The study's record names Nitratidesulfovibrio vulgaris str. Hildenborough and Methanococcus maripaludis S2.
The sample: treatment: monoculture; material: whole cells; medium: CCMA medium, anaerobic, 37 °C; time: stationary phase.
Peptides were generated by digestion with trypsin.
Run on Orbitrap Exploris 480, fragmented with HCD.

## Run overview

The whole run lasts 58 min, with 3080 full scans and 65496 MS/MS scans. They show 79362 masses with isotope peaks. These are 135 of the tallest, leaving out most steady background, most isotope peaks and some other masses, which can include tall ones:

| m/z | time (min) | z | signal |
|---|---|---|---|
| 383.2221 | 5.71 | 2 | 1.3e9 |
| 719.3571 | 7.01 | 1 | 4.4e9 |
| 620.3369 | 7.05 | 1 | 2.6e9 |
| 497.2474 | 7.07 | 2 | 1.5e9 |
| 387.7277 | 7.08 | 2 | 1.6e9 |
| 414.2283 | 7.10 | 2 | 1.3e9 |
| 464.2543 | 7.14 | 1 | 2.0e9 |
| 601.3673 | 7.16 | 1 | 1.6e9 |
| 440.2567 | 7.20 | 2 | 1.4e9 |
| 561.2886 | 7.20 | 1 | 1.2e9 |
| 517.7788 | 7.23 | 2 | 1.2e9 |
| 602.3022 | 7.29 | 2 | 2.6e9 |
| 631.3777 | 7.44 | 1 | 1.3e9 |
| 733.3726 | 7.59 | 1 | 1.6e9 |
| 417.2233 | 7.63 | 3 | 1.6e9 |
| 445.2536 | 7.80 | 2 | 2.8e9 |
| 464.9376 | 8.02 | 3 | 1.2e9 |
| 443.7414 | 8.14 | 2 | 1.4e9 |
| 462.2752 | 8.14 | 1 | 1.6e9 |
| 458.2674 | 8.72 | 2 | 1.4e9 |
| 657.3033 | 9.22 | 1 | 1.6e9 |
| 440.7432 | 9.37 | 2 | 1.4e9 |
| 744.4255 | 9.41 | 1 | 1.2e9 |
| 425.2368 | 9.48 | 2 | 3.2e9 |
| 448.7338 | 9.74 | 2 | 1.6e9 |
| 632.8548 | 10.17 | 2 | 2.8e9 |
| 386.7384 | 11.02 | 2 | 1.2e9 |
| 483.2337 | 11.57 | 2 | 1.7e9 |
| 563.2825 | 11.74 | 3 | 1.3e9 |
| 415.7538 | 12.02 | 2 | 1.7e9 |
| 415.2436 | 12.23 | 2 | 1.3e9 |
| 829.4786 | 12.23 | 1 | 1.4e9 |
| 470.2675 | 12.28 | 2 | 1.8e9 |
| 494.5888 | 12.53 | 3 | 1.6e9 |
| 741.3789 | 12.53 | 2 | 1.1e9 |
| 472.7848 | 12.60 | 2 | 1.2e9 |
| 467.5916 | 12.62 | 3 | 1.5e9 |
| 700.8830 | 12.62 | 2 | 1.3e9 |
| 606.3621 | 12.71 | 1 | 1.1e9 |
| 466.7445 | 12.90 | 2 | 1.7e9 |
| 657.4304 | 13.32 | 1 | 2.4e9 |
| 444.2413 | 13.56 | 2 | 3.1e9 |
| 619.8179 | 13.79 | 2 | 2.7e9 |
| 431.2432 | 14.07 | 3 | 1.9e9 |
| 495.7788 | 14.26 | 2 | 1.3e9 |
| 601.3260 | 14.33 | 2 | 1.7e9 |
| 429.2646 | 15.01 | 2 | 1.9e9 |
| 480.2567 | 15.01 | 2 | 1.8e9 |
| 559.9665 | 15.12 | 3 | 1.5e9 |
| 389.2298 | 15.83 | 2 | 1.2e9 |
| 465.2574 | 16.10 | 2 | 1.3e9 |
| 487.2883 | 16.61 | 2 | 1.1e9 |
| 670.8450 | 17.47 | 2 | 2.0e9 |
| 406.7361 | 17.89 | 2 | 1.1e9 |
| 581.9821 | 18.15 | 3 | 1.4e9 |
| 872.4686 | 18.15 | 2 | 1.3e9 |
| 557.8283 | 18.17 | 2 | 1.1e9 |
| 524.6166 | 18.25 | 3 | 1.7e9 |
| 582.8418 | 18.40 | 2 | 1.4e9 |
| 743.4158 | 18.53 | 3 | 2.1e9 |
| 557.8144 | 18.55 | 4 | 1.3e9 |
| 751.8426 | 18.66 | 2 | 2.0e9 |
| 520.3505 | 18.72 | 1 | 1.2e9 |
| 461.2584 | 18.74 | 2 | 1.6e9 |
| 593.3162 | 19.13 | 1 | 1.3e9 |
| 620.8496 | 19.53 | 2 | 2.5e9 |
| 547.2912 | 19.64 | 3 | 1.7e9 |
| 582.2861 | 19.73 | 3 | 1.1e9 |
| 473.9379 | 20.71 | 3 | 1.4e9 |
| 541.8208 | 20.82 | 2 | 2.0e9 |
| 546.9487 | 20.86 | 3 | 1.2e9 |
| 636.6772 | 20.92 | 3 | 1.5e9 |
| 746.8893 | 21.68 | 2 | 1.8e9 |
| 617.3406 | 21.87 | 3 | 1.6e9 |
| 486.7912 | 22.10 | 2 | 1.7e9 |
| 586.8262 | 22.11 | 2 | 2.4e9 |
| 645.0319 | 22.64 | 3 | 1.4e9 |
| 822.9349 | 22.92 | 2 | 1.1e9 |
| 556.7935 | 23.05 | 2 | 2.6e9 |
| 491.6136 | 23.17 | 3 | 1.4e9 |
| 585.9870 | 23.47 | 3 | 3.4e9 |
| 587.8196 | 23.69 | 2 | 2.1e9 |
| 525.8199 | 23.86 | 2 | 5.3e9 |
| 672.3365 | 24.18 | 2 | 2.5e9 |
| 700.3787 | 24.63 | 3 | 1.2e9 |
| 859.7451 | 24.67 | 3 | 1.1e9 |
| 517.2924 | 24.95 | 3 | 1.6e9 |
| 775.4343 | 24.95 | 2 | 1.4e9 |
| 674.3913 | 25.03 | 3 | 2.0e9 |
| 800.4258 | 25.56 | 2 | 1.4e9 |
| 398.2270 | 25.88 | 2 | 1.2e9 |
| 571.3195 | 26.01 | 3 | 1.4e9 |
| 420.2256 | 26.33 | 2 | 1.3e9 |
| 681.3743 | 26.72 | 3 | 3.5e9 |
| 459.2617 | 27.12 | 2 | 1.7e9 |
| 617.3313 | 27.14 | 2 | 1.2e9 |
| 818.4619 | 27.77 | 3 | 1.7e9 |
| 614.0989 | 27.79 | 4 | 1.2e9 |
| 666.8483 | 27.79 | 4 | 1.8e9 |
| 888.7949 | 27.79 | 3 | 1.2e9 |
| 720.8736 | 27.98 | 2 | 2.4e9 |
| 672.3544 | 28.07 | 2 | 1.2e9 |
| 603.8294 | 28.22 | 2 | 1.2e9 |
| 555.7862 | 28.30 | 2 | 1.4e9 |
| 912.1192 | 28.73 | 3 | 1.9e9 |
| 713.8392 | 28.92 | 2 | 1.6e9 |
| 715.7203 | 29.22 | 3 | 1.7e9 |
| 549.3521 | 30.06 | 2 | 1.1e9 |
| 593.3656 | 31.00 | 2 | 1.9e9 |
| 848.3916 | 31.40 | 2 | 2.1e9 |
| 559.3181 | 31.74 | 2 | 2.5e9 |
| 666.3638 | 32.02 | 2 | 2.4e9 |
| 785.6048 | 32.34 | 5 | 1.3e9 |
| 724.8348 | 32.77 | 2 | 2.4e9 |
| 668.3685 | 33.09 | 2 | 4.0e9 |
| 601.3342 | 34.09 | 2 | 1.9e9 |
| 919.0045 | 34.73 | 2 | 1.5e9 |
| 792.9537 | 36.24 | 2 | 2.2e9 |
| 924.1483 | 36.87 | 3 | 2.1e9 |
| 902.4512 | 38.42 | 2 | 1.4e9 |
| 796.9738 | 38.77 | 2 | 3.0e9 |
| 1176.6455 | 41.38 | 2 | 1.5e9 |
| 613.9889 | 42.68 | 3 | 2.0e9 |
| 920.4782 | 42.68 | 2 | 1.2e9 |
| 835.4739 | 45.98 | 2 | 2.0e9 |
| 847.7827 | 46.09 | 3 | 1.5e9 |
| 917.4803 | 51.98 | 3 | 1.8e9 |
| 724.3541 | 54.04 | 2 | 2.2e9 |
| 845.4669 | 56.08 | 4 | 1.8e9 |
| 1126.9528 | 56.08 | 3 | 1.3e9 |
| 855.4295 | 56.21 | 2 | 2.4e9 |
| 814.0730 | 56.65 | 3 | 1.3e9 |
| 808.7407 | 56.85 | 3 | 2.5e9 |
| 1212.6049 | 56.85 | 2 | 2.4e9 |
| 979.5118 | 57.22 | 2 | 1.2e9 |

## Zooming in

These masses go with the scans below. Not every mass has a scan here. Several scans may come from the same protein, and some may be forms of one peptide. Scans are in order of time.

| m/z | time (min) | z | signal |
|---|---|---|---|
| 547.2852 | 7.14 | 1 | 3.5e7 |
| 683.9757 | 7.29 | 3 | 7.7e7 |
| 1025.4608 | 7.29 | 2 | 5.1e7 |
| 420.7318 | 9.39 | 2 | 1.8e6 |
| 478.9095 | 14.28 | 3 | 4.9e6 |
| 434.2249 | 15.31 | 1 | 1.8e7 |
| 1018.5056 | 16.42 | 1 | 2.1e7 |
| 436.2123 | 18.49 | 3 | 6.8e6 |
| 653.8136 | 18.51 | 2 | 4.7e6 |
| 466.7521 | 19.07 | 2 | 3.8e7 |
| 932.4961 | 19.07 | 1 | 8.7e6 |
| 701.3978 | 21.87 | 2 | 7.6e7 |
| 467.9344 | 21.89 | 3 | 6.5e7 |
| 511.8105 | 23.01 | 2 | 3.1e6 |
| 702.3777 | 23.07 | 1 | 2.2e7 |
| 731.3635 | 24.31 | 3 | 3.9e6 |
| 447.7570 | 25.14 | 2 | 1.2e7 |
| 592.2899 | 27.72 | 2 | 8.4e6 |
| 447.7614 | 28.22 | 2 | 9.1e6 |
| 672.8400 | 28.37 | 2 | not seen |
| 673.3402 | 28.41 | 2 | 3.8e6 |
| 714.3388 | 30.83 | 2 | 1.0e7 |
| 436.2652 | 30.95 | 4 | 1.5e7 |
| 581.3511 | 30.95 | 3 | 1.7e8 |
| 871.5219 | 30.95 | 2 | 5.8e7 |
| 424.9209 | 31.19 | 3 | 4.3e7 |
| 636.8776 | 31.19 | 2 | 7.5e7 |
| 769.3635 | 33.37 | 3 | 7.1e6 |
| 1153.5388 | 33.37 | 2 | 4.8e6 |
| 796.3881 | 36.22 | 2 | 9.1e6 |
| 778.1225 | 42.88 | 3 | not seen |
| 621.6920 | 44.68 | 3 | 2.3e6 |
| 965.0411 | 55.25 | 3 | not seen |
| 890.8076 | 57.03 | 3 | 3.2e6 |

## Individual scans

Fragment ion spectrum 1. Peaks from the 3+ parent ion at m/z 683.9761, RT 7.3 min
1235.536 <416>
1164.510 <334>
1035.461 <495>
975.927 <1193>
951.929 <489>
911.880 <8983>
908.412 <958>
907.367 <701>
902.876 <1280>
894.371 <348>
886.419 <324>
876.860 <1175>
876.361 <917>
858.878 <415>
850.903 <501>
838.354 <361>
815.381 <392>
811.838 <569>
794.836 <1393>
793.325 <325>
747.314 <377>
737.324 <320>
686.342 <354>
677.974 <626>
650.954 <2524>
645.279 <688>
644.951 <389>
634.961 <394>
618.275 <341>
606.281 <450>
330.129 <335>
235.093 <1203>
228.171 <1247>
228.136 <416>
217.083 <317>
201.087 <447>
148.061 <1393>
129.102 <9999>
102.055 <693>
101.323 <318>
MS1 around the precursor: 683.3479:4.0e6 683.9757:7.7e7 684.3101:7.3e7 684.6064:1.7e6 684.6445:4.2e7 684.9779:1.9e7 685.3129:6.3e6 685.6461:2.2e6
First choice: VKAEEEEAEKNKGEEDSE
ID confidence: 99%
Fragment assignments:
| m/z | ion |
|---|---|
| 148.061 | y1 |
| 235.093 | y2 |
| 793.325 | y7 |
| 907.367 | y8 |
| 1035.461 | y9 |
| 1164.510 | y10 |
| 1235.536 | y11 |
| 618.275 | y11++ |
| 747.314 | y13++ |
| 811.838 | y14++ |
| 876.361 | y15++ |
| 911.880 | y16++ |
| 975.927 | y17++ |
| 650.954 | y17+++ |
| 228.171 | b2 |
| 686.342 | b6 |
| 815.381 | b7 |
| 886.419 | b8 |
| 850.903 | b15++ |
| 908.412 | b16++ |
| 951.929 | b17++ |
| 217.083 | y2-H2O |
| 902.876 | y16-H2O++ |
| 677.974 | precursor-H2O+++ |
| 201.087 | AE internal |
| 330.129 | AEE internal |
| 102.055 | immonium E |
| 876.860 | y15++ iso1 |

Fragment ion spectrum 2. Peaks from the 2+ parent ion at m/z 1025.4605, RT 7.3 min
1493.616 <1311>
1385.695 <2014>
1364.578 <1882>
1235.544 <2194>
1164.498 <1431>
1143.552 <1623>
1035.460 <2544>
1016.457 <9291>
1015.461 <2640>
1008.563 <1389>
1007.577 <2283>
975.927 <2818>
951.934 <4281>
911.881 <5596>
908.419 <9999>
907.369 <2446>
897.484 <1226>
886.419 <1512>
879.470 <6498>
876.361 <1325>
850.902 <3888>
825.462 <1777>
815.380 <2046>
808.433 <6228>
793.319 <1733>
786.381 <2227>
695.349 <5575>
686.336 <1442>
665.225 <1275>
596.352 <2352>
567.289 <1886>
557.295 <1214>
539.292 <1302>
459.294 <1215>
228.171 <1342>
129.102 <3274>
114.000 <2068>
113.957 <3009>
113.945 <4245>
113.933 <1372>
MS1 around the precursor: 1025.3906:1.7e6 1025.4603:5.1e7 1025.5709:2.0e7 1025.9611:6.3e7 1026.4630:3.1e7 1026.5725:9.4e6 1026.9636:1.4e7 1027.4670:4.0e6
Same neutral mass as scan 1, in a different charge state and at about the same time. Shared peaks include scan 1's y7, y8, y9, y10, y11, y15++, y16++ and y17++.
First choice: VKAEEEEAEKNKGEEDSE
ID confidence: 99%
Fragment assignments:
| m/z | ion |
|---|---|
| 665.225 | y6 |
| 793.319 | y7 |
| 907.369 | y8 |
| 1035.460 | y9 |
| 1164.498 | y10 |
| 1235.544 | y11 |
| 1364.578 | y12 |
| 1493.616 | y13 |
| 876.361 | y15++ |
| 911.881 | y16++ |
| 975.927 | y17++ |
| 228.171 | b2 |
| 557.295 | b5 |
| 686.336 | b6 |
| 815.380 | b7 |
| 886.419 | b8 |
| 1015.461 | b9 |
| 1143.552 | b10 |
| 1385.695 | b12 |
| 786.381 | b14++ |
| 850.902 | b15++ |
| 908.419 | b16++ |
| 951.934 | b17++ |
| 1016.457 | precursor-H2O++ |

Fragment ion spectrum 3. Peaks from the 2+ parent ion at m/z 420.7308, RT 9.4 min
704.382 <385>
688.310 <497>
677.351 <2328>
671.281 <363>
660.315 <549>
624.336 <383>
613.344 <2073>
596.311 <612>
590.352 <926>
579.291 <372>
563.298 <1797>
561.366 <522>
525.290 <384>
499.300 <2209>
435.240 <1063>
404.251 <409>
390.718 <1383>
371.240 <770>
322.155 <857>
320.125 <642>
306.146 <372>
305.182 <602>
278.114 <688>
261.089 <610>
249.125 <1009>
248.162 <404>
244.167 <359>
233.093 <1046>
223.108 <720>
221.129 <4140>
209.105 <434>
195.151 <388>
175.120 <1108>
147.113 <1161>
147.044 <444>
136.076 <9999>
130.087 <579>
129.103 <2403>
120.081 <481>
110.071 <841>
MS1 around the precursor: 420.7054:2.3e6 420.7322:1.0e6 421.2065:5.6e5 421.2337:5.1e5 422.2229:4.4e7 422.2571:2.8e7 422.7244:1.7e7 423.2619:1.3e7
First choice: YSSVVASK
ID confidence: 80%
Fragment assignments:
| m/z | ion |
|---|---|
| 147.113 | y1 |
| 305.182 | y3 |
| 404.251 | y4 |
| 590.352 | y6 |
| 129.103 | y1-H2O |
| 130.087 | y1-NH3 |
| 233.093 | b2-H2O |
| 320.125 | b3-H2O |
| 223.108 | a2 |
| 136.076 | immonium Y |

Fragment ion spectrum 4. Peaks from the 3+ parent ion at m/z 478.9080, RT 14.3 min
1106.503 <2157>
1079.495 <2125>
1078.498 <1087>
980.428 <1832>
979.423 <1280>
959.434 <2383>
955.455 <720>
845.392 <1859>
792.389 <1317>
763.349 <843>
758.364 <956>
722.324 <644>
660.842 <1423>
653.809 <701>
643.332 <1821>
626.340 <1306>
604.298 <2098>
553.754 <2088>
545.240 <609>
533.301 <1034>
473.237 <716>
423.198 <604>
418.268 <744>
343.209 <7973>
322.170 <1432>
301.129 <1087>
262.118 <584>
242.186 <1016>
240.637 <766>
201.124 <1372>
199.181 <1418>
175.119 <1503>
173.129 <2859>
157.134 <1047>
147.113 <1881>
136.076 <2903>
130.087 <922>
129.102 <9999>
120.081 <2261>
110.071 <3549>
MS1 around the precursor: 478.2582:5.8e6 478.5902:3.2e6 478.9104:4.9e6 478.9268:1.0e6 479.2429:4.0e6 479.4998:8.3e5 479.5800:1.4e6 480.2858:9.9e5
First choice: KSIFNSDYHPAR
ID confidence: 90%
Fragment assignments:
| m/z | ion |
|---|---|
| 175.119 | y1 |
| 343.209 | y3 |
| 240.637 | y4++ |
| 643.332 | y5 |
| 322.170 | y5++ |
| 758.364 | y6 |
| 845.392 | y7 |
| 423.198 | y7++ |
| 959.434 | y8 |
| 1106.503 | y9 |
| 553.754 | y9++ |
| 653.809 | y11++ |
| 792.389 | b7 |
| 955.455 | b8 |
| 545.240 | y9-NH3++ |
| 473.237 | precursor-NH3+++ |
| 173.129 | SI-CO internal |
| 201.124 | SI internal |
| 262.118 | FN internal |
| 301.129 | YH internal |
| 110.071 | immonium H |
| 120.081 | immonium F |
| 136.076 | immonium Y |
Another precursor seems to contribute: ILKVSEDDDTAVK/3 at m/z 478.26, with y1 147.113, y4 418.268, y7 763.349, y9 979.423, y10 1078.498

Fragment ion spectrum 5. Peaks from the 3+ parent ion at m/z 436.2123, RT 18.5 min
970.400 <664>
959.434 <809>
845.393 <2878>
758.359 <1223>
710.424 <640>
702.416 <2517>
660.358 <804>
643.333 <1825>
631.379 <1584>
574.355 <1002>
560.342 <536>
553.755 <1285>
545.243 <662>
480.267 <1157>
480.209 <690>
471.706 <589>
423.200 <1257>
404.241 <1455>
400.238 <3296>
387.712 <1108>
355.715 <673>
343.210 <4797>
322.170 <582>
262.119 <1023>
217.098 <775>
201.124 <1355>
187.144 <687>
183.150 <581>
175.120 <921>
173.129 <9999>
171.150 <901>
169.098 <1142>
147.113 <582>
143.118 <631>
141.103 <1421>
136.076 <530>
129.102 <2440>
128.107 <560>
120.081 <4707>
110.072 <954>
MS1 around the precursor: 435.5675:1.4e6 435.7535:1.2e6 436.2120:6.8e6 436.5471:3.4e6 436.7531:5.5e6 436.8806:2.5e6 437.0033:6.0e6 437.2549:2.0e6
Against scan 4, the neutral mass is about 128.09 Da lighter. The peaks in common include scan 4's y3, y5, y5++, y6, y7, y7++, y8 and y9++.
First choice: SIFNSDYHPAR
ID confidence: 99%
Fragment assignments:
| m/z | ion |
|---|---|
| 175.120 | y1 |
| 343.210 | y3 |
| 480.267 | y4 |
| 643.333 | y5 |
| 322.170 | y5++ |
| 758.359 | y6 |
| 845.393 | y7 |
| 423.200 | y7++ |
| 959.434 | y8 |
| 553.755 | y9++ |
| 201.124 | b2 |
| 471.706 | y8-NH3++ |
| 545.243 | y9-NH3++ |
| 173.129 | a2 |
| 141.103 | PA-CO internal |
| 169.098 | PA internal |
| 262.119 | FN internal |
| 110.072 | immonium H |
| 120.081 | immonium F |
| 136.076 | immonium Y |

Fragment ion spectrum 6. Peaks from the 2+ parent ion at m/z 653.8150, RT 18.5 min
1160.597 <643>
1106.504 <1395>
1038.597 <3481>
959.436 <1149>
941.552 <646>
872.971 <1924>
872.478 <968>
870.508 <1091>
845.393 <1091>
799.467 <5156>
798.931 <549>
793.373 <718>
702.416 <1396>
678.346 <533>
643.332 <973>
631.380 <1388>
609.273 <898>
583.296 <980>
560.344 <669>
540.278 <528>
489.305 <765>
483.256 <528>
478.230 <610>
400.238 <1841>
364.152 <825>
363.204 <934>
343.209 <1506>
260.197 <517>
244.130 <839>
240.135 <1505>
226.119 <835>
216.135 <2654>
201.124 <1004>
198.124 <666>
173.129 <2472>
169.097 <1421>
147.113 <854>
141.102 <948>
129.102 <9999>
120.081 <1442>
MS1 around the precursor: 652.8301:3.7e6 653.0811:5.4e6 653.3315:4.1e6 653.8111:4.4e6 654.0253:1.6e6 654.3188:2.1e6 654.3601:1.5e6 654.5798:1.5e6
Same neutral mass as scan 5, in a different charge state and at about the same time. Shared peaks include scan 5's b2, y3, y5, y7 and y8.
First choice: SIFNSDYHPAR
ID confidence: 99%
Fragment assignments:
| m/z | ion |
|---|---|
| 343.209 | y3 |
| 643.332 | y5 |
| 845.393 | y7 |
| 959.436 | y8 |
| 1106.504 | y9 |
| 201.124 | b2 |
| 173.129 | a2 |
| 120.081 | immonium F |

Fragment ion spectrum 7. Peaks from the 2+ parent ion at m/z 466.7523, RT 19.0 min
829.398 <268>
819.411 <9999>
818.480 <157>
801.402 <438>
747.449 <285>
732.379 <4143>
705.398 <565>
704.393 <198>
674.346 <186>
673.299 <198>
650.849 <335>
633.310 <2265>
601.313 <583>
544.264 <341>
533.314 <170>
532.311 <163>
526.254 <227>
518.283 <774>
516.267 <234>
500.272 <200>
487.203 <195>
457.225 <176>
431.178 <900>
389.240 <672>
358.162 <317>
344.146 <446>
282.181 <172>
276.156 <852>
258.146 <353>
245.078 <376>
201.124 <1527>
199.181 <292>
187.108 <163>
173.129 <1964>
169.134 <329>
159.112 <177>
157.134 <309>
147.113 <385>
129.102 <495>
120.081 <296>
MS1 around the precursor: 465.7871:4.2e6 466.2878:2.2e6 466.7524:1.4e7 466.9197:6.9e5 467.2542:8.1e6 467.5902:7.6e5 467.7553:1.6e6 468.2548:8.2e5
First choice: ISVDEIEK
ID confidence: 99%
Fragment assignments:
| m/z | ion |
|---|---|
| 147.113 | y1 |
| 276.156 | y2 |
| 389.240 | y3 |
| 518.283 | y4 |
| 633.310 | y5 |
| 732.379 | y6 |
| 819.411 | y7 |
| 201.124 | b2 |
| 544.264 | b5 |
| 129.102 | y1-H2O |
| 258.146 | y2-H2O |
| 500.272 | y4-H2O |
| 801.402 | y7-H2O |
| 282.181 | b3-H2O |
| 526.254 | b5-H2O |
| 173.129 | a2 |
| 516.267 | a5 |
| 159.112 | SV-CO internal |
| 187.108 | SV internal |
| 245.078 | DE internal |
| 344.146 | VDE internal |
| 358.162 | DEI internal |
| 431.178 | SVDE internal |
| 487.203 | DEIE internal |

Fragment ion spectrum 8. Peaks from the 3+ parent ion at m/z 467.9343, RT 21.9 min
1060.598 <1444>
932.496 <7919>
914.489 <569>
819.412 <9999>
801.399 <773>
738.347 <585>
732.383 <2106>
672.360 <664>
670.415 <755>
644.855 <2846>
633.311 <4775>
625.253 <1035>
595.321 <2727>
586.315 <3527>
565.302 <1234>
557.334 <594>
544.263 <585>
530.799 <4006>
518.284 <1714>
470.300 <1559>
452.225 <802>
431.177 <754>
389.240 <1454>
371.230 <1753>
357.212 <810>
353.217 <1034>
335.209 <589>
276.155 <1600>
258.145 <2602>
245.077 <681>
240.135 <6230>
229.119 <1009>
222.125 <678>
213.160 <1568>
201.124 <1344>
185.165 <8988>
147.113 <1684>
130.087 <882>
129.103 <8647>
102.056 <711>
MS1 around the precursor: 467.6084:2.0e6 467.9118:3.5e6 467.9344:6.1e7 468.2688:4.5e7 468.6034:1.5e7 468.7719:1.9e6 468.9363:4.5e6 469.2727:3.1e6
Compared with scan 7, the neutral mass is about 469.29 Da heavier. The peaks in common include scan 7's y1, y2, y3, y4, y5, y6 and y7. Moved by the same mass: scan 7's b2 to 670.415 (b6 here).
First choice: LVEKISVDEIEK
ID confidence: 99%
Fragment assignments:
| m/z | ion |
|---|---|
| 147.113 | y1 |
| 276.155 | y2 |
| 389.240 | y3 |
| 518.284 | y4 |
| 633.311 | y5 |
| 732.383 | y6 |
| 819.412 | y7 |
| 932.496 | y8 |
| 1060.598 | y9 |
| 530.799 | y9++ |
| 595.321 | y10++ |
| 644.855 | y11++ |
| 213.160 | b2 |
| 470.300 | b4 |
| 670.415 | b6 |
| 129.103 | y1-H2O |
| 130.087 | y1-NH3 |
| 258.145 | y2-H2O |
| 371.230 | y3-H2O |
| 801.399 | y7-H2O |
| 914.489 | y8-H2O |
| 586.315 | y10-H2O++ |
| 185.165 | a2 |
| 201.124 | IS internal |
| 229.119 | VE internal |
| 245.077 | DE internal |
| 357.212 | VEK internal |
| 431.177 | SVDE internal |
| 102.056 | immonium E |

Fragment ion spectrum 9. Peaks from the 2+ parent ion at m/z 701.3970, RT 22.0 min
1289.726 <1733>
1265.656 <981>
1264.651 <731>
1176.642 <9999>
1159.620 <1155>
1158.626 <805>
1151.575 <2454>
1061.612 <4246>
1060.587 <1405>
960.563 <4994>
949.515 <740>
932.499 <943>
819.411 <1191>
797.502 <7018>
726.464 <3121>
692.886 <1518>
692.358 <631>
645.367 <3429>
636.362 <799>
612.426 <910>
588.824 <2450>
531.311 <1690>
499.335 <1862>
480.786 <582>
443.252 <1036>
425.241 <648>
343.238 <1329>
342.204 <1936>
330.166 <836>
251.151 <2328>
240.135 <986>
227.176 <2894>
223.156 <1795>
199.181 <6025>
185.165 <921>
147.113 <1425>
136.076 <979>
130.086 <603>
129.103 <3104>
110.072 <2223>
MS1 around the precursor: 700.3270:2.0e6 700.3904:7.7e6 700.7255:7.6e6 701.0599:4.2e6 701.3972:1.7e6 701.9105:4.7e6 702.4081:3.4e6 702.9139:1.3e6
Same neutral mass as scan 8, in a different charge state and at about the same time. Shared peaks include that scan's y1, y7, y8 and y9.
First choice: LVEKISVDEIEK
ID confidence: 90%
Fragment assignments:
| m/z | ion |
|---|---|
| 147.113 | y1 |
| 819.411 | y7 |
| 932.499 | y8 |
| 1060.587 | y9 |
| 342.204 | b3 |
| 129.103 | y1-H2O |
| 130.086 | y1-NH3 |
| 185.165 | a2 |
| 692.886 | precursor-NH3++ |
Another precursor seems to contribute: ILDTYANIRPVK/2 at m/z 701.91, with b2 227.176, b4 443.252, y4 499.335, y6 726.464, y7 797.502, y8 960.563, y9 1061.612, y10 1176.642, y11 1289.726

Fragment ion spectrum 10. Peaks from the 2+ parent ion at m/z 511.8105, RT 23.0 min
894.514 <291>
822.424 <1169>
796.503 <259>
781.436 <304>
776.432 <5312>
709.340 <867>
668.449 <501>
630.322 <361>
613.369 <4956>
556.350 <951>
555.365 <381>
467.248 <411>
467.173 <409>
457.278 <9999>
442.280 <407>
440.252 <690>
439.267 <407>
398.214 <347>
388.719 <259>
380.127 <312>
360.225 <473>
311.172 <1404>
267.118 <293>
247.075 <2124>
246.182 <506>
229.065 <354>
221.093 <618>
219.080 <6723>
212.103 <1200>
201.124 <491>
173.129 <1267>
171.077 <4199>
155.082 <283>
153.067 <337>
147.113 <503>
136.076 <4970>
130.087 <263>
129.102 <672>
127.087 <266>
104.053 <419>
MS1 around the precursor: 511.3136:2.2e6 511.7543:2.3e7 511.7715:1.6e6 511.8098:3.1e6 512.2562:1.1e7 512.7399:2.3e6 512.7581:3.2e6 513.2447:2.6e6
First choice: KLMNLYLK
ID confidence: 30%
Could also be: KLMNIYLK (prob. 15%)
The I/L forms fit the peaks equally well.
Fragment assignments (best match):
| m/z | ion |
|---|---|
| 147.113 | y1 |
| 781.436 | y6 |
| 894.514 | y7 |
| 129.102 | y1-H2O |
| 130.087 | y1-NH3 |
| 104.053 | immonium M |
| 136.076 | immonium Y |
Another precursor seems to contribute: DMYGVPNVK/2 at m/z 511.75, with y2 246.182, b2 247.075, y3 360.225, y4 457.278, y6 613.369, y7 776.432

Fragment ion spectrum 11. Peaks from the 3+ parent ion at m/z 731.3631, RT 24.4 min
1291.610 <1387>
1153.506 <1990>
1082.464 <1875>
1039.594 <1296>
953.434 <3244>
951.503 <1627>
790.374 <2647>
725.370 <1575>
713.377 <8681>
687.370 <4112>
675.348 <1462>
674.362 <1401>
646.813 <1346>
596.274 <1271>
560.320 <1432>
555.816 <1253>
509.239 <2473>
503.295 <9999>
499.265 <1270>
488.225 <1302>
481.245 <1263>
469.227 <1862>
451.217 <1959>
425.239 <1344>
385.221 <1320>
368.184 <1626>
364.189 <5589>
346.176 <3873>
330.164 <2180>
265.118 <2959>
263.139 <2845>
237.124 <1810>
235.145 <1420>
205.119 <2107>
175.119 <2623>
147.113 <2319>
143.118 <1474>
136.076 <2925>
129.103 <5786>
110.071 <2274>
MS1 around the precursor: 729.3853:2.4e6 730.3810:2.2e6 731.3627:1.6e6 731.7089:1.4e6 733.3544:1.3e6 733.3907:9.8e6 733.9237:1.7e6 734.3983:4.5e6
First choice: unknown

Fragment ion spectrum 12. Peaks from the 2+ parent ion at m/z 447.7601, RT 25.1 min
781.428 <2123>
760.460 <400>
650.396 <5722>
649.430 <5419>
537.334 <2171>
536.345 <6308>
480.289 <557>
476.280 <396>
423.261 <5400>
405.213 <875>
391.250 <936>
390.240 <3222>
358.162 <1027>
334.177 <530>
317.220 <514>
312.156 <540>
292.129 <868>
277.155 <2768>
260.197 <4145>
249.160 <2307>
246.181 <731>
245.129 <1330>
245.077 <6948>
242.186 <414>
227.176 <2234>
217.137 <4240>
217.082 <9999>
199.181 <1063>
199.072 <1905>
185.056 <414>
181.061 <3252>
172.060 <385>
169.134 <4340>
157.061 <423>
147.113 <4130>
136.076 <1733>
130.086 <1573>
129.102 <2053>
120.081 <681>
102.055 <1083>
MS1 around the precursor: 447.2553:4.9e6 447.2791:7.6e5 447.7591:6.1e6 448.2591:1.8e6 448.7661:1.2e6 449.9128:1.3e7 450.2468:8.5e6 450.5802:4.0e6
First choice: LMNLYLK
ID confidence: 70%
Could also be: LMNIYLK (prob. 15%); DEIIYIK selected as M+1 (prob. 10%)
Fragment assignments (best match):
| m/z | ion |
|---|---|
| 147.113 | y1 |
| 260.197 | y2 |
| 423.261 | y3 |
| 536.345 | y4 |
| 781.428 | y6 |
| 129.102 | y1-H2O |
| 130.086 | y1-NH3 |
| 242.186 | y2-H2O |
| 217.137 | a2 |
| 390.240 | LYL internal |
| 136.076 | immonium Y |

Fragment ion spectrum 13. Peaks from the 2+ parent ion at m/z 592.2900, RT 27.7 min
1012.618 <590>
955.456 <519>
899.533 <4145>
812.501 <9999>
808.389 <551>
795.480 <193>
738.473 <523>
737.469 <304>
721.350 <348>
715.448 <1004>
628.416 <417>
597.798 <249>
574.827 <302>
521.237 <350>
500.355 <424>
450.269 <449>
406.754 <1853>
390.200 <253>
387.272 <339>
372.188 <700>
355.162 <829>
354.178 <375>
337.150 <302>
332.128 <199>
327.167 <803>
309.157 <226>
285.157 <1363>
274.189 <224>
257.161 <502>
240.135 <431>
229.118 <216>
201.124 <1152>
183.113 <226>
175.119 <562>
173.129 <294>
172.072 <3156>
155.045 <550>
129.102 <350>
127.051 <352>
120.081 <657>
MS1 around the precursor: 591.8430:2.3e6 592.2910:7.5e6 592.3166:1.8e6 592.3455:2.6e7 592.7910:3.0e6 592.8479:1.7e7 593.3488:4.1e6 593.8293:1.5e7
First choice: EVFSSIMGEGK
ID confidence: 90%
Fragment assignments:
| m/z | ion |
|---|---|
| 390.200 | y4 |
| 521.237 | y5 |
| 721.350 | y7 |
| 808.389 | y8 |
| 955.456 | y9 |
| 229.118 | b2 |
| 129.102 | y1-H2O |
| 372.188 | y4-H2O |
| 309.157 | y6-NH3++ |
| 201.124 | a2 |
| 120.081 | immonium F |
Another precursor seems to contribute: GNLSPSQLLVR/2 at m/z 592.35, with b2 172.072, y1 175.119, y2 274.189, b3 285.157, y3 387.272, y4 500.355, y5 628.416, y6 715.448, y7 812.501, y8 899.533, y9 1012.618

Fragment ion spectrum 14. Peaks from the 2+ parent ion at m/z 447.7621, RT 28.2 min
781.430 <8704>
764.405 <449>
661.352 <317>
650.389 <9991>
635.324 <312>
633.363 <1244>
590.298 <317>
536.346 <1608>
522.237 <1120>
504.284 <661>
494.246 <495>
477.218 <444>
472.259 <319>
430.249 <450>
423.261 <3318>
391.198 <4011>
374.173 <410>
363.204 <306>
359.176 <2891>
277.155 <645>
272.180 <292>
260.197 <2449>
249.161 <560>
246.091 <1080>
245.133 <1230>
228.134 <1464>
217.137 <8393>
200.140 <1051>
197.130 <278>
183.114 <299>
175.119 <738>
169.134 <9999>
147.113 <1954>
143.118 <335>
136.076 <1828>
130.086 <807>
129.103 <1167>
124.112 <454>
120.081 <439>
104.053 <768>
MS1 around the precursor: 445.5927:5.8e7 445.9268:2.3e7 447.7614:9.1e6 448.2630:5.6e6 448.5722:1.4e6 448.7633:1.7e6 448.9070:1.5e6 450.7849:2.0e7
First choice: LMNLYLK
ID confidence: 80%
Could also be: LMNIYLK (prob. 20%)
The I/L forms fit the peaks equally well.
Fragment assignments (best match):
| m/z | ion |
|---|---|
| 147.113 | y1 |
| 260.197 | y2 |
| 423.261 | y3 |
| 536.346 | y4 |
| 650.389 | y5 |
| 781.430 | y6 |
| 245.133 | b2 |
| 359.176 | b3 |
| 472.259 | b4 |
| 635.324 | b5 |
| 129.103 | y1-H2O |
| 130.086 | y1-NH3 |
| 633.363 | y5-NH3 |
| 764.405 | y6-NH3 |
| 217.137 | a2 |
| 200.140 | NL-CO internal |
| 228.134 | NL internal |
| 246.091 | MN internal |
| 249.161 | LY-CO internal |
| 277.155 | LY internal |
| 391.198 | NLY internal |
| 504.284 | NLYL internal |
| 522.237 | MNLY internal |
| 104.053 | immonium M |
| 136.076 | immonium Y |

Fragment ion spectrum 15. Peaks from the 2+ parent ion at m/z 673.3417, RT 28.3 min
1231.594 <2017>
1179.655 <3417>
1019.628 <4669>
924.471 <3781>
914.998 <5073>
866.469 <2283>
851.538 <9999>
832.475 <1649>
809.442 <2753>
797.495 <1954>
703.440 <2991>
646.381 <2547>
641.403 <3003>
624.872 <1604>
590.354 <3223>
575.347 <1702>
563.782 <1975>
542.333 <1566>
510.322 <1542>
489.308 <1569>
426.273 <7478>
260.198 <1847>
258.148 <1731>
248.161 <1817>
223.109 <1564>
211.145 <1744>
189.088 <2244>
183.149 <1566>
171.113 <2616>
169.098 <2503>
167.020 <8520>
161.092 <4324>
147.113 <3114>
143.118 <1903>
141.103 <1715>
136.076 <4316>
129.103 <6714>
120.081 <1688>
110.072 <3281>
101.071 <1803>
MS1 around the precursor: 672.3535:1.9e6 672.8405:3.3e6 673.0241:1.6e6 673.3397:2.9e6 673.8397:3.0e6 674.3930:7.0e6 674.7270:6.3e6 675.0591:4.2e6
First choice: LGSYDYASIDIK selected as M+1
ID confidence: 99%
Fragment assignments:
| m/z | ion |
|---|---|
| 147.113 | y1 |
| 260.198 | y2 |
| 575.347 | y5 |
| 646.381 | y6 |
| 809.442 | y7 |
| 924.471 | y8 |
| 1231.594 | y11 |
| 171.113 | b2 |
| 258.148 | b3 |
| 129.103 | y1-H2O |
| 143.118 | a2 |
| 136.076 | immonium Y |

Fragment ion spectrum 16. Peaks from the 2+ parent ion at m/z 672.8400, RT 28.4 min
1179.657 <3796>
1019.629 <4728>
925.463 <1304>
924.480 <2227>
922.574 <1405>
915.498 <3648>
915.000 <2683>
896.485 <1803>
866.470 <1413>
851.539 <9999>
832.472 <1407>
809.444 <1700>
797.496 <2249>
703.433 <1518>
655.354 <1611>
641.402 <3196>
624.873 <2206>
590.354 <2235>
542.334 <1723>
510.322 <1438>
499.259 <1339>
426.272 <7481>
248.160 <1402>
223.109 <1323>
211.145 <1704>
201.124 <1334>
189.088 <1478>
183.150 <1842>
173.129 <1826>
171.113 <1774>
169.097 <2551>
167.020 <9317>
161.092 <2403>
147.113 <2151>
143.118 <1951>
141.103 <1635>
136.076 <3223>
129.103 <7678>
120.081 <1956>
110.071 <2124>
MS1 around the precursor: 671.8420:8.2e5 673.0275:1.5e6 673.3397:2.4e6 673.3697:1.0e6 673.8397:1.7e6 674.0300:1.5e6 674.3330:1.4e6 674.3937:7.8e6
First choice: LGSYDYASIDIK
ID confidence: 90%
Fragment assignments:
| m/z | ion |
|---|---|
| 147.113 | y1 |
| 809.444 | y7 |
| 924.480 | y8 |
| 171.113 | b2 |
| 129.103 | y1-H2O |
| 143.118 | a2 |
| 136.076 | immonium Y |

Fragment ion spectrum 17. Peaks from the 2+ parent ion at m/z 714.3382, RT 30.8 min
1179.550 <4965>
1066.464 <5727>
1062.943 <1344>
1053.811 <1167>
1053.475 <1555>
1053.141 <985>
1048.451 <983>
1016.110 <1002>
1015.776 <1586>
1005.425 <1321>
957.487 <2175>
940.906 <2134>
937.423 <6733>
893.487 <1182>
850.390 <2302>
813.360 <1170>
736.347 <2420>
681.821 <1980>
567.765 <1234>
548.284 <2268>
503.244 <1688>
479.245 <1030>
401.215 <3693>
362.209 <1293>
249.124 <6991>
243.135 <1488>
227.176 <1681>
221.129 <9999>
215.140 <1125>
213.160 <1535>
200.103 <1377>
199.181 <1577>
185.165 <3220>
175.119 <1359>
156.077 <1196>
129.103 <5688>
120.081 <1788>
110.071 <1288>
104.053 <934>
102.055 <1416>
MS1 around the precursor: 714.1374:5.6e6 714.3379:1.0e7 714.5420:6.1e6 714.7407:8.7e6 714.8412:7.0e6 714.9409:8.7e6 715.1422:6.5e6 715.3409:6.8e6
First choice: TFLESNGMFPER
ID confidence: 99%
Fragment assignments:
| m/z | ion |
|---|---|
| 175.119 | y1 |
| 401.215 | y3 |
| 548.284 | y4 |
| 736.347 | y6 |
| 850.390 | y7 |
| 937.423 | y8 |
| 1066.464 | y9 |
| 1179.550 | y10 |
| 249.124 | b2 |
| 362.209 | b3 |
| 1048.451 | y9-H2O |
| 221.129 | a2 |
| 215.140 | LE-CO internal |
| 243.135 | LE internal |
| 102.055 | immonium E |
| 104.053 | immonium M |
| 120.081 | immonium F |

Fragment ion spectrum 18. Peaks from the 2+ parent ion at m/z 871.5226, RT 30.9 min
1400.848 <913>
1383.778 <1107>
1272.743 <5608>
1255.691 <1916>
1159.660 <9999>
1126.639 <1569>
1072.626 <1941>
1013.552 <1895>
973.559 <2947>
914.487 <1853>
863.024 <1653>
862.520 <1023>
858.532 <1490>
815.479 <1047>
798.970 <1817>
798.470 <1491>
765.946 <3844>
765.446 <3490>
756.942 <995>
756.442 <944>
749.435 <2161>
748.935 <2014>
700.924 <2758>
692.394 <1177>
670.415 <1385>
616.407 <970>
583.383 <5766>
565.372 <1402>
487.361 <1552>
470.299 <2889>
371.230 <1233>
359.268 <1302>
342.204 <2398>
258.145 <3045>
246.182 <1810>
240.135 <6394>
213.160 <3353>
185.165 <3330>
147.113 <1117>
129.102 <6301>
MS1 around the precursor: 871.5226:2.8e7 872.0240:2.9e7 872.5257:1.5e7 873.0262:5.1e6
Compared with scan 8, the neutral mass is about 340.25 Da heavier. Recurring here: that scan's b2, b4, b6 and y1. Moved by the same mass: that scan's y2 to 616.407 (y5 here), y4 to 858.532 (y7 here), y5 to 973.559 (y8 here), y6 to 1072.626 (y9 here), y7 to 1159.660 (y10 here).
First choice: LVEKISVDEIEKIVK
ID confidence: 99%
Fragment assignments:
| m/z | ion |
|---|---|
| 147.113 | y1 |
| 246.182 | y2 |
| 359.268 | y3 |
| 487.361 | y4 |
| 616.407 | y5 |
| 858.532 | y7 |
| 973.559 | y8 |
| 1072.626 | y9 |
| 1159.660 | y10 |
| 1272.743 | y11 |
| 1400.848 | y12 |
| 700.924 | y12++ |
| 765.446 | y13++ |
| 213.160 | b2 |
| 342.204 | b3 |
| 470.299 | b4 |
| 583.383 | b5 |
| 670.415 | b6 |
| 1013.552 | b9 |
| 1126.639 | b10 |
| 1255.691 | b11 |
| 1383.778 | b12 |
| 692.394 | b12++ |
| 748.935 | b13++ |
| 798.470 | b14++ |
| 129.102 | y1-H2O |
| 756.442 | y13-H2O++ |
| 565.372 | b5-H2O |
| 185.165 | a2 |
| 862.520 | precursor-H2O++ |
| 240.135 | EK-H2O internal |
| 258.145 | EK internal |
| 371.230 | EKI internal |
| 749.435 | b13++ iso1 |
| 756.942 | y13-H2O++ iso1 |
| 765.946 | y13++ iso1 |
| 798.970 | b14++ iso1 |
| 863.024 | precursor-H2O++ iso1 |

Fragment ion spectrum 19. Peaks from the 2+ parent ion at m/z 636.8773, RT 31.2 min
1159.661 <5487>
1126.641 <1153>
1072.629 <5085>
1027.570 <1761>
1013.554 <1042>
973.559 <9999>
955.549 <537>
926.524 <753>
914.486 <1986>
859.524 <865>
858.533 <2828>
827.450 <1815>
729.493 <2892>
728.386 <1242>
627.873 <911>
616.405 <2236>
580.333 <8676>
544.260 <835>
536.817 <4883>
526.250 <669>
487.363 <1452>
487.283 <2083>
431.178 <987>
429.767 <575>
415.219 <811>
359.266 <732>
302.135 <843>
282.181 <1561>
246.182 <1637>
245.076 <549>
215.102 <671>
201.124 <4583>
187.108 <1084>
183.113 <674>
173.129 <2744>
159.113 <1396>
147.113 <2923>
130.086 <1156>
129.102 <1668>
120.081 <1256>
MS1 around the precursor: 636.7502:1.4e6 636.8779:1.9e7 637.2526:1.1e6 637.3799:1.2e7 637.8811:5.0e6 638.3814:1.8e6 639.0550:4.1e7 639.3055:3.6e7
Against scan 7, the neutral mass is about 340.25 Da heavier. Recurring here: scan 7's b2, b5 and y1. Moved by the same mass: scan 7's y2 to 616.405 (y5 here), y3 to 729.493 (y6 here), y4 to 858.533 (y7 here), y5 to 973.559 (y8 here), y6 to 1072.629 (y9 here).
First choice: ISVDEIEKIVK
ID confidence: 99%
Fragment assignments:
| m/z | ion |
|---|---|
| 147.113 | y1 |
| 246.182 | y2 |
| 359.266 | y3 |
| 487.363 | y4 |
| 616.405 | y5 |
| 729.493 | y6 |
| 858.533 | y7 |
| 429.767 | y7++ |
| 973.559 | y8 |
| 487.283 | y8++ |
| 1072.629 | y9 |
| 536.817 | y9++ |
| 1159.661 | y10 |
| 580.333 | y10++ |
| 201.124 | b2 |
| 415.219 | b4 |
| 544.260 | b5 |
| 914.486 | b8 |
| 1027.570 | b9 |
| 1126.641 | b10 |
| 129.102 | y1-H2O |
| 130.086 | y1-NH3 |
| 955.549 | y8-H2O |
| 183.113 | b2-H2O |
| 282.181 | b3-H2O |
| 526.250 | b5-H2O |
| 173.129 | a2 |
| 627.873 | precursor-H2O++ |
| 159.113 | SV-CO internal |
| 187.108 | SV internal |
| 215.102 | VD internal |
| 245.076 | DE internal |
| 302.135 | SVD internal |
| 431.178 | SVDE internal |

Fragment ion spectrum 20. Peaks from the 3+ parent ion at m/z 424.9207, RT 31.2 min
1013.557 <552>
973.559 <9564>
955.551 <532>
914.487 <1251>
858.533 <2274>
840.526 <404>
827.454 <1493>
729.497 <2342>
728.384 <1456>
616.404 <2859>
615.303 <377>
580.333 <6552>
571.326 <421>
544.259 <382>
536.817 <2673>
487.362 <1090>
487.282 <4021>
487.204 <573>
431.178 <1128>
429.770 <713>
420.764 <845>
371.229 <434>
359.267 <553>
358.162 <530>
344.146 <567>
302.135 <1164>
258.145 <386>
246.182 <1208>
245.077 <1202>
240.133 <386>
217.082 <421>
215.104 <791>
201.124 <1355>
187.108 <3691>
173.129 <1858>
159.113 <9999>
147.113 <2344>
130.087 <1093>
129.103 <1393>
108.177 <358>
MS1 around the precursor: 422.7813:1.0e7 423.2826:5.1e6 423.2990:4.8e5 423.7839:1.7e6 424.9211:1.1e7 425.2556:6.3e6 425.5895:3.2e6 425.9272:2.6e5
The same neutral mass as scan 19, in a different charge state and at about the same time. Recurring here: that scan's y4, y5, y7, y7++, y8, y8++, y9++ and y10++.
First choice: ISVDEIEKIVK
ID confidence: 99%
Fragment assignments:
| m/z | ion |
|---|---|
| 147.113 | y1 |
| 246.182 | y2 |
| 359.267 | y3 |
| 487.362 | y4 |
| 616.404 | y5 |
| 858.533 | y7 |
| 429.770 | y7++ |
| 973.559 | y8 |
| 487.282 | y8++ |
| 536.817 | y9++ |
| 580.333 | y10++ |
| 201.124 | b2 |
| 544.259 | b5 |
| 914.487 | b8 |
| 129.103 | y1-H2O |
| 130.087 | y1-NH3 |
| 840.526 | y7-H2O |
| 420.764 | y7-H2O++ |
| 955.551 | y8-H2O |
| 571.326 | y10-H2O++ |
| 173.129 | a2 |
| 159.113 | SV-CO internal |
| 187.108 | SV internal |
| 215.104 | VD internal |
| 217.082 | DE-CO internal |
| 240.133 | EK-H2O internal |
| 245.077 | DE internal |
| 258.145 | EK internal |
| 302.135 | SVD internal |
| 344.146 | VDE internal |
| 358.162 | DEI internal |
| 371.229 | IEK internal |
| 431.178 | SVDE internal |
| 487.204 | DEIE internal |

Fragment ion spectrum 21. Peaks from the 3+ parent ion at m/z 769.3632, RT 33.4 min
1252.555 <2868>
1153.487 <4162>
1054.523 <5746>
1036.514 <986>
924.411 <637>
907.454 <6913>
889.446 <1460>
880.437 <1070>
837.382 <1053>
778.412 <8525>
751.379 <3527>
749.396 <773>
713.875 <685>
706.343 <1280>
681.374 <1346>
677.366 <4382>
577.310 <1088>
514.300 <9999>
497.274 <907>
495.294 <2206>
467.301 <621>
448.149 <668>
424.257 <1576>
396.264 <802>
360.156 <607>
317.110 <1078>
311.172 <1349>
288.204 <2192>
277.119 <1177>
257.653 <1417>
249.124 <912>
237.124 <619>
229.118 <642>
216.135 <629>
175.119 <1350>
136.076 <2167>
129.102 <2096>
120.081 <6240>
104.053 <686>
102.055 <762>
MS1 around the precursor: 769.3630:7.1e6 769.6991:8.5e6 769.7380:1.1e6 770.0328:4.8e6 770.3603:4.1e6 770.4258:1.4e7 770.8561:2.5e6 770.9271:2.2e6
First choice: SKDFVEMSGGDVFETYPEIR
ID confidence: 99%
Fragment assignments:
| m/z | ion |
|---|---|
| 175.119 | y1 |
| 288.204 | y2 |
| 514.300 | y4 |
| 257.653 | y4++ |
| 677.366 | y5 |
| 778.412 | y6 |
| 907.454 | y7 |
| 1054.523 | y8 |
| 216.135 | b2 |
| 706.343 | b6 |
| 837.382 | b7 |
| 924.411 | b8 |
| 1153.487 | b11 |
| 1252.555 | b12 |
| 497.274 | y4-NH3 |
| 889.446 | y7-H2O |
| 1036.514 | y8-H2O |
| 229.118 | VE internal |
| 249.124 | FE-CO internal |
| 277.119 | FE internal |
| 317.110 | SGGD internal |
| 102.055 | immonium E |
| 104.053 | immonium M |
| 120.081 | immonium F |
| 136.076 | immonium Y |

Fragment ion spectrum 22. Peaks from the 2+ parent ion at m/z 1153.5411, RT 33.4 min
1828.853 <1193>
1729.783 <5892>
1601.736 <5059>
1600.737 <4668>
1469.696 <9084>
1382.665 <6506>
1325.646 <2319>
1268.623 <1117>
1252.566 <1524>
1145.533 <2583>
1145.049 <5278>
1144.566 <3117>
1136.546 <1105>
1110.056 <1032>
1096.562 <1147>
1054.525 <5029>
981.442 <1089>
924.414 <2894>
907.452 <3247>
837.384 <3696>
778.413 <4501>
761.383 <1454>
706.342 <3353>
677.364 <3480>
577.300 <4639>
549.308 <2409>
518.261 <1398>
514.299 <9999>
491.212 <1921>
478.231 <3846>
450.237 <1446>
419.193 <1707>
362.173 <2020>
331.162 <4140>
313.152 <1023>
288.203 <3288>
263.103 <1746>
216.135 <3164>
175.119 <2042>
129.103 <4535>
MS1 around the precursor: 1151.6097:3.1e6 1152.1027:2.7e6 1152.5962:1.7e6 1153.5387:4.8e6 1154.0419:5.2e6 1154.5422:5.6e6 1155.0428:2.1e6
The same neutral mass as scan 21, at another charge and at about the same time. Recurring here: that scan's b12, y1, y2, y4, y5, y6, y7 and y8.
First choice: SKDFVEMSGGDVFETYPEIR
ID confidence: 99%
Fragment assignments:
| m/z | ion |
|---|---|
| 175.119 | y1 |
| 288.203 | y2 |
| 514.299 | y4 |
| 677.364 | y5 |
| 778.413 | y6 |
| 907.452 | y7 |
| 1054.525 | y8 |
| 1268.623 | y10 |
| 1325.646 | y11 |
| 1382.665 | y12 |
| 1469.696 | y13 |
| 1600.737 | y14 |
| 1729.783 | y15 |
| 1828.853 | y16 |
| 216.135 | b2 |
| 331.162 | b3 |
| 478.231 | b4 |
| 577.300 | b5 |
| 706.342 | b6 |
| 837.384 | b7 |
| 924.414 | b8 |
| 981.442 | b9 |
| 1252.566 | b12 |
| 761.383 | y6-NH3 |
| 313.152 | b3-H2O |
| 450.237 | a4 |
| 549.308 | a5 |
| 263.103 | DF internal |
| 362.173 | DFV internal |
| 419.193 | GDVF internal |
| 491.212 | DFVE internal |
| 1601.736 | y14 iso1 |

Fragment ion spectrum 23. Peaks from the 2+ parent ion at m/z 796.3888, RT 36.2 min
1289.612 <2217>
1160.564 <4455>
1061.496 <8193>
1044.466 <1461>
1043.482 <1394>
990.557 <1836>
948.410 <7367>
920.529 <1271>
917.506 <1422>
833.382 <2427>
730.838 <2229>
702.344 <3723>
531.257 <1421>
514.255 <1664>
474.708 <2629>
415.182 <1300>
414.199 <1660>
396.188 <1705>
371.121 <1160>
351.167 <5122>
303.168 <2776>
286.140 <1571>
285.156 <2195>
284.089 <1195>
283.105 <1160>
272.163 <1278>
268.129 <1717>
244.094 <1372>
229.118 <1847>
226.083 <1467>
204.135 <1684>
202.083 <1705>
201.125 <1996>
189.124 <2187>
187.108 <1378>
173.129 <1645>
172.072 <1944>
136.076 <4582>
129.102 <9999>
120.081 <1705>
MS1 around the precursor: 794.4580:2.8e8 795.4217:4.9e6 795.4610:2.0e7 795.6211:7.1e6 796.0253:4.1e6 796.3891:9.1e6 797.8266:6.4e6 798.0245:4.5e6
First choice: NSGTDKVMDIVENGL
ID confidence: 99%
Fragment assignments:
| m/z | ion |
|---|---|
| 189.124 | y2 |
| 303.168 | y3 |
| 202.083 | b2 |
| 702.344 | b7 |
| 833.382 | b8 |
| 948.410 | b9 |
| 474.708 | b9++ |
| 1061.496 | b10 |
| 531.257 | b10++ |
| 1160.564 | b11 |
| 1289.612 | b12 |
| 730.838 | b14++ |
| 285.156 | y3-H2O |
| 286.140 | y3-NH3 |
| 414.199 | y4-H2O |
| 415.182 | y4-NH3 |
| 514.255 | y5-NH3 |
| 1043.482 | b10-H2O |
| 1044.466 | b10-NH3 |
| 172.072 | NG internal |
| 201.125 | DI-CO internal |
| 226.083 | EN-H2O internal |
| 229.118 | DI internal |
| 244.094 | EN internal |

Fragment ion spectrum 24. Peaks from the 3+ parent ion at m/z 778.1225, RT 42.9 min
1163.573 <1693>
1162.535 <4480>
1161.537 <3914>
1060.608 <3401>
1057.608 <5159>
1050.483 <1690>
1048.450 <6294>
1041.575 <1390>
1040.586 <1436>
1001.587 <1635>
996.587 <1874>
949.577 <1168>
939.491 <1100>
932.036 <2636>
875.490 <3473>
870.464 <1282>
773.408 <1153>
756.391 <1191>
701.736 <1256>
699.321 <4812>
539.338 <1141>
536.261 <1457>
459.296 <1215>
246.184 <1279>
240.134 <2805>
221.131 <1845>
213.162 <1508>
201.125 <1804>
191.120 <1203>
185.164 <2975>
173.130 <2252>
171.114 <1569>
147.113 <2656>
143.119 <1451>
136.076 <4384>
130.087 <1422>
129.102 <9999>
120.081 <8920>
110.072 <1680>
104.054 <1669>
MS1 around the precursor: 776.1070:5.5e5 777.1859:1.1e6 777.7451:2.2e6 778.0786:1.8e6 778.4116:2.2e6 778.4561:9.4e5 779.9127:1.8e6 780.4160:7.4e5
Compared with scan 18, the neutral mass is about 590.32 Da heavier. The peaks in common include scan 18's b2 and y1. Shifted by that mass, divided by the ion's charge: scan 18's y3 to 949.577 (y8 here), y13++ to 1060.608 (y18++ here).
First choice: LVEKISVDEIEKIVKAVYEK
ID confidence: 90%
Fragment assignments:
| m/z | ion |
|---|---|
| 147.113 | y1 |
| 949.577 | y8 |
| 539.338 | y9++ |
| 875.490 | y15++ |
| 932.036 | y16++ |
| 1060.608 | y18++ |
| 213.162 | b2 |
| 129.102 | y1-H2O |
| 130.087 | y1-NH3 |
| 185.164 | a2 |
| 136.076 | immonium Y |

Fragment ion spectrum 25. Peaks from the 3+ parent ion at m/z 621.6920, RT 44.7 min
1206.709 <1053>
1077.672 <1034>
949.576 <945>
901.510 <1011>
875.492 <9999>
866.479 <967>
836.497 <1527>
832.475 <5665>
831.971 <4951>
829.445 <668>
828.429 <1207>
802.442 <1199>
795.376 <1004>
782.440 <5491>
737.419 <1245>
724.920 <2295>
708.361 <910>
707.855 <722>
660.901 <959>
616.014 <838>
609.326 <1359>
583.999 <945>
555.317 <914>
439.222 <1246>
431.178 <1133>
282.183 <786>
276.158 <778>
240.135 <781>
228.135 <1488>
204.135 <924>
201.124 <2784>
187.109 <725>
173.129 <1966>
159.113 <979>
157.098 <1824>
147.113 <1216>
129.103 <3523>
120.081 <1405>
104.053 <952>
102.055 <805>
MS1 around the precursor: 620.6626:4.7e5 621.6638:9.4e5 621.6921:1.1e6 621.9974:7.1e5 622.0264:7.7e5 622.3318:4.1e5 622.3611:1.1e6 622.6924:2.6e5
Compared with scan 24, the neutral mass is about 469.29 Da lighter. Recurring here: scan 24's y1, y8 and y15++.
First choice: ISVDEIEKIVKAVYEK
ID confidence: 99%
Fragment assignments:
| m/z | ion |
|---|---|
| 147.113 | y1 |
| 276.158 | y2 |
| 439.222 | y3 |
| 609.326 | y5 |
| 737.419 | y6 |
| 836.497 | y7 |
| 949.576 | y8 |
| 1077.672 | y9 |
| 1206.709 | y10 |
| 724.920 | y12++ |
| 782.440 | y13++ |
| 831.971 | y14++ |
| 875.492 | y15++ |
| 583.999 | y15+++ |
| 201.124 | b2 |
| 129.103 | y1-H2O |
| 866.479 | y15-H2O++ |
| 282.183 | b3-H2O |
| 555.317 | b10-NH3++ |
| 173.129 | a2 |
| 616.014 | precursor-NH3+++ |
| 159.113 | SV-CO internal |
| 187.109 | SV internal |
| 431.178 | SVDE internal |
| 102.055 | immonium E |
| 832.475 | y14++ iso1 |

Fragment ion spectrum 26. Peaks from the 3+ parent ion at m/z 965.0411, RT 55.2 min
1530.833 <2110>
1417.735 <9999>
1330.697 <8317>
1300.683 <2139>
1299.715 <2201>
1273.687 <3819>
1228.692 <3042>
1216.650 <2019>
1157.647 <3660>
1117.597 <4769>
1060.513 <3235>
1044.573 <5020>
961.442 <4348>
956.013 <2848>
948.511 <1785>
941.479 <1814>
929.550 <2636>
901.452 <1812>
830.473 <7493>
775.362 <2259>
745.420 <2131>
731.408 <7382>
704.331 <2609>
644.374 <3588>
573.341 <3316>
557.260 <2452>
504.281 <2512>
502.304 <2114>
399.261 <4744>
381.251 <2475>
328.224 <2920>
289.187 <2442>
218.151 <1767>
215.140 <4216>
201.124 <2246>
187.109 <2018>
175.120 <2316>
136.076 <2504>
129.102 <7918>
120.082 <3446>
First choice: not identified

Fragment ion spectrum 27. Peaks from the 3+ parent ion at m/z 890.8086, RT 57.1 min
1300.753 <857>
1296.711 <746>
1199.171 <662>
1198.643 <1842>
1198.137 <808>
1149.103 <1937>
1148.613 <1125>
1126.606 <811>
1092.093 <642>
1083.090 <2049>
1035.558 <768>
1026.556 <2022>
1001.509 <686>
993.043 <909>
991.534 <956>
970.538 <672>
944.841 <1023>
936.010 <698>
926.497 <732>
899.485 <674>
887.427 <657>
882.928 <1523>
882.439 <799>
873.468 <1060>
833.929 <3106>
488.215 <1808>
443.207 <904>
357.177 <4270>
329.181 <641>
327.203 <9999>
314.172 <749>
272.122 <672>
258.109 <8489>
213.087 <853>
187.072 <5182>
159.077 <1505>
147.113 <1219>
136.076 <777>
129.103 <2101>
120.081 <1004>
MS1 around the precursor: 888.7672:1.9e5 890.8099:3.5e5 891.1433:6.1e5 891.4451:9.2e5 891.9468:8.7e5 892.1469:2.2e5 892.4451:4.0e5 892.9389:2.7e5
First choice: unassigned

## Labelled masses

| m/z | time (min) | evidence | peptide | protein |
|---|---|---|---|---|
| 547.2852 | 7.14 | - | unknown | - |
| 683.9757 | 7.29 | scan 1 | VKAEEEEAEKNKGEEDSE | psmA |
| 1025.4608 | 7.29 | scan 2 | VKAEEEEAEKNKGEEDSE | psmA |
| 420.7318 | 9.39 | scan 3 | YSSVVASK (uncertain) | Conserved hypothetical Archael protein (Q6M068), if the peptide is right |
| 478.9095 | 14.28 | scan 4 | KSIFNSDYHPAR | Conserved hypothetical Archael protein (Q6M068) |
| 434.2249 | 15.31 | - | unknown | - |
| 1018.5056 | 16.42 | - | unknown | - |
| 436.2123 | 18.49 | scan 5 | SIFNSDYHPAR | Conserved hypothetical Archael protein (Q6M068) |
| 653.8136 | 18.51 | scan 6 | SIFNSDYHPAR | Conserved hypothetical Archael protein (Q6M068) |
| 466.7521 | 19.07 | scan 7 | ISVDEIEK | psmA |
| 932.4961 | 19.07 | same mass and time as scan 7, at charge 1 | ISVDEIEK | psmA |
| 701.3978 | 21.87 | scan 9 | LVEKISVDEIEK | psmA |
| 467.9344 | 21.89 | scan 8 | LVEKISVDEIEK | psmA |
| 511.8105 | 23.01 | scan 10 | KLMNLYLK (only a guess) | Conserved hypothetical Archael protein (Q6M068), if the peptide is right |
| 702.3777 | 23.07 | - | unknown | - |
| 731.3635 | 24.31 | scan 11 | unknown | - |
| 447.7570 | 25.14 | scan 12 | LMNLYLK (I or L uncertain) | Conserved hypothetical Archael protein (Q6M068) |
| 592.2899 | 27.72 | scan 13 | EVFSSIMGEGK | queE |
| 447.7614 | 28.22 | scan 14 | LMNLYLK (I or L uncertain) | Conserved hypothetical Archael protein (Q6M068) |
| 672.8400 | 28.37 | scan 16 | LGSYDYASIDIK | queE |
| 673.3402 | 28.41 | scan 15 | LGSYDYASIDIK selected as M+1 | queE |
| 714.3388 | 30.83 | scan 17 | TFLESNGMFPER | queE |
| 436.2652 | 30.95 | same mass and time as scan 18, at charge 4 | LVEKISVDEIEKIVK | psmA |
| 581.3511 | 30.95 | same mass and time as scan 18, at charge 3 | LVEKISVDEIEKIVK | psmA |
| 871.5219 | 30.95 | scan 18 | LVEKISVDEIEKIVK | psmA |
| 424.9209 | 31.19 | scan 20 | ISVDEIEKIVK | psmA |
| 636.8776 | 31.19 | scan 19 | ISVDEIEKIVK | psmA |
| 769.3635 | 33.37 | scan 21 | SKDFVEMSGGDVFETYPEIR | Conserved hypothetical Archael protein (Q6M068) |
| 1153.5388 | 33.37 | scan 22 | SKDFVEMSGGDVFETYPEIR | Conserved hypothetical Archael protein (Q6M068) |
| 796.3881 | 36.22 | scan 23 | NSGTDKVMDIVENGL | Conserved hypothetical Archael protein (Q6M068) |
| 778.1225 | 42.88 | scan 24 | LVEKISVDEIEKIVKAVYEK | psmA |
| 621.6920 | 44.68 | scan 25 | ISVDEIEKIVKAVYEK | psmA |
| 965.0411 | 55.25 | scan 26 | unknown | - |
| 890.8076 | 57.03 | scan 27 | unknown | - |

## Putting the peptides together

- Scans 1, 2, 7, 8, 9, 18, 19, 20, 24 and 25: 7 peptides of Proteasome subunit alpha (psmA, Q6M0L9). These scans cover residues 222-259 of its 259 residues.
- Scans 4, 5, 6, 12, 14, 21, 22 and 23: 5 peptides of Conserved hypothetical Archael protein (MMP0403, Q6M068). These scans cover residues 39-58, 70-81 and 340-361 of its 361 residues. Scans 3 and 10 may belong here too.
- Scans 13, 15, 16 and 17: 3 peptides of 7-carboxy-7-deazaguanine synthase (queE, Q6M141). These scans cover residues 4-14 and 109-132 of its 242 residues.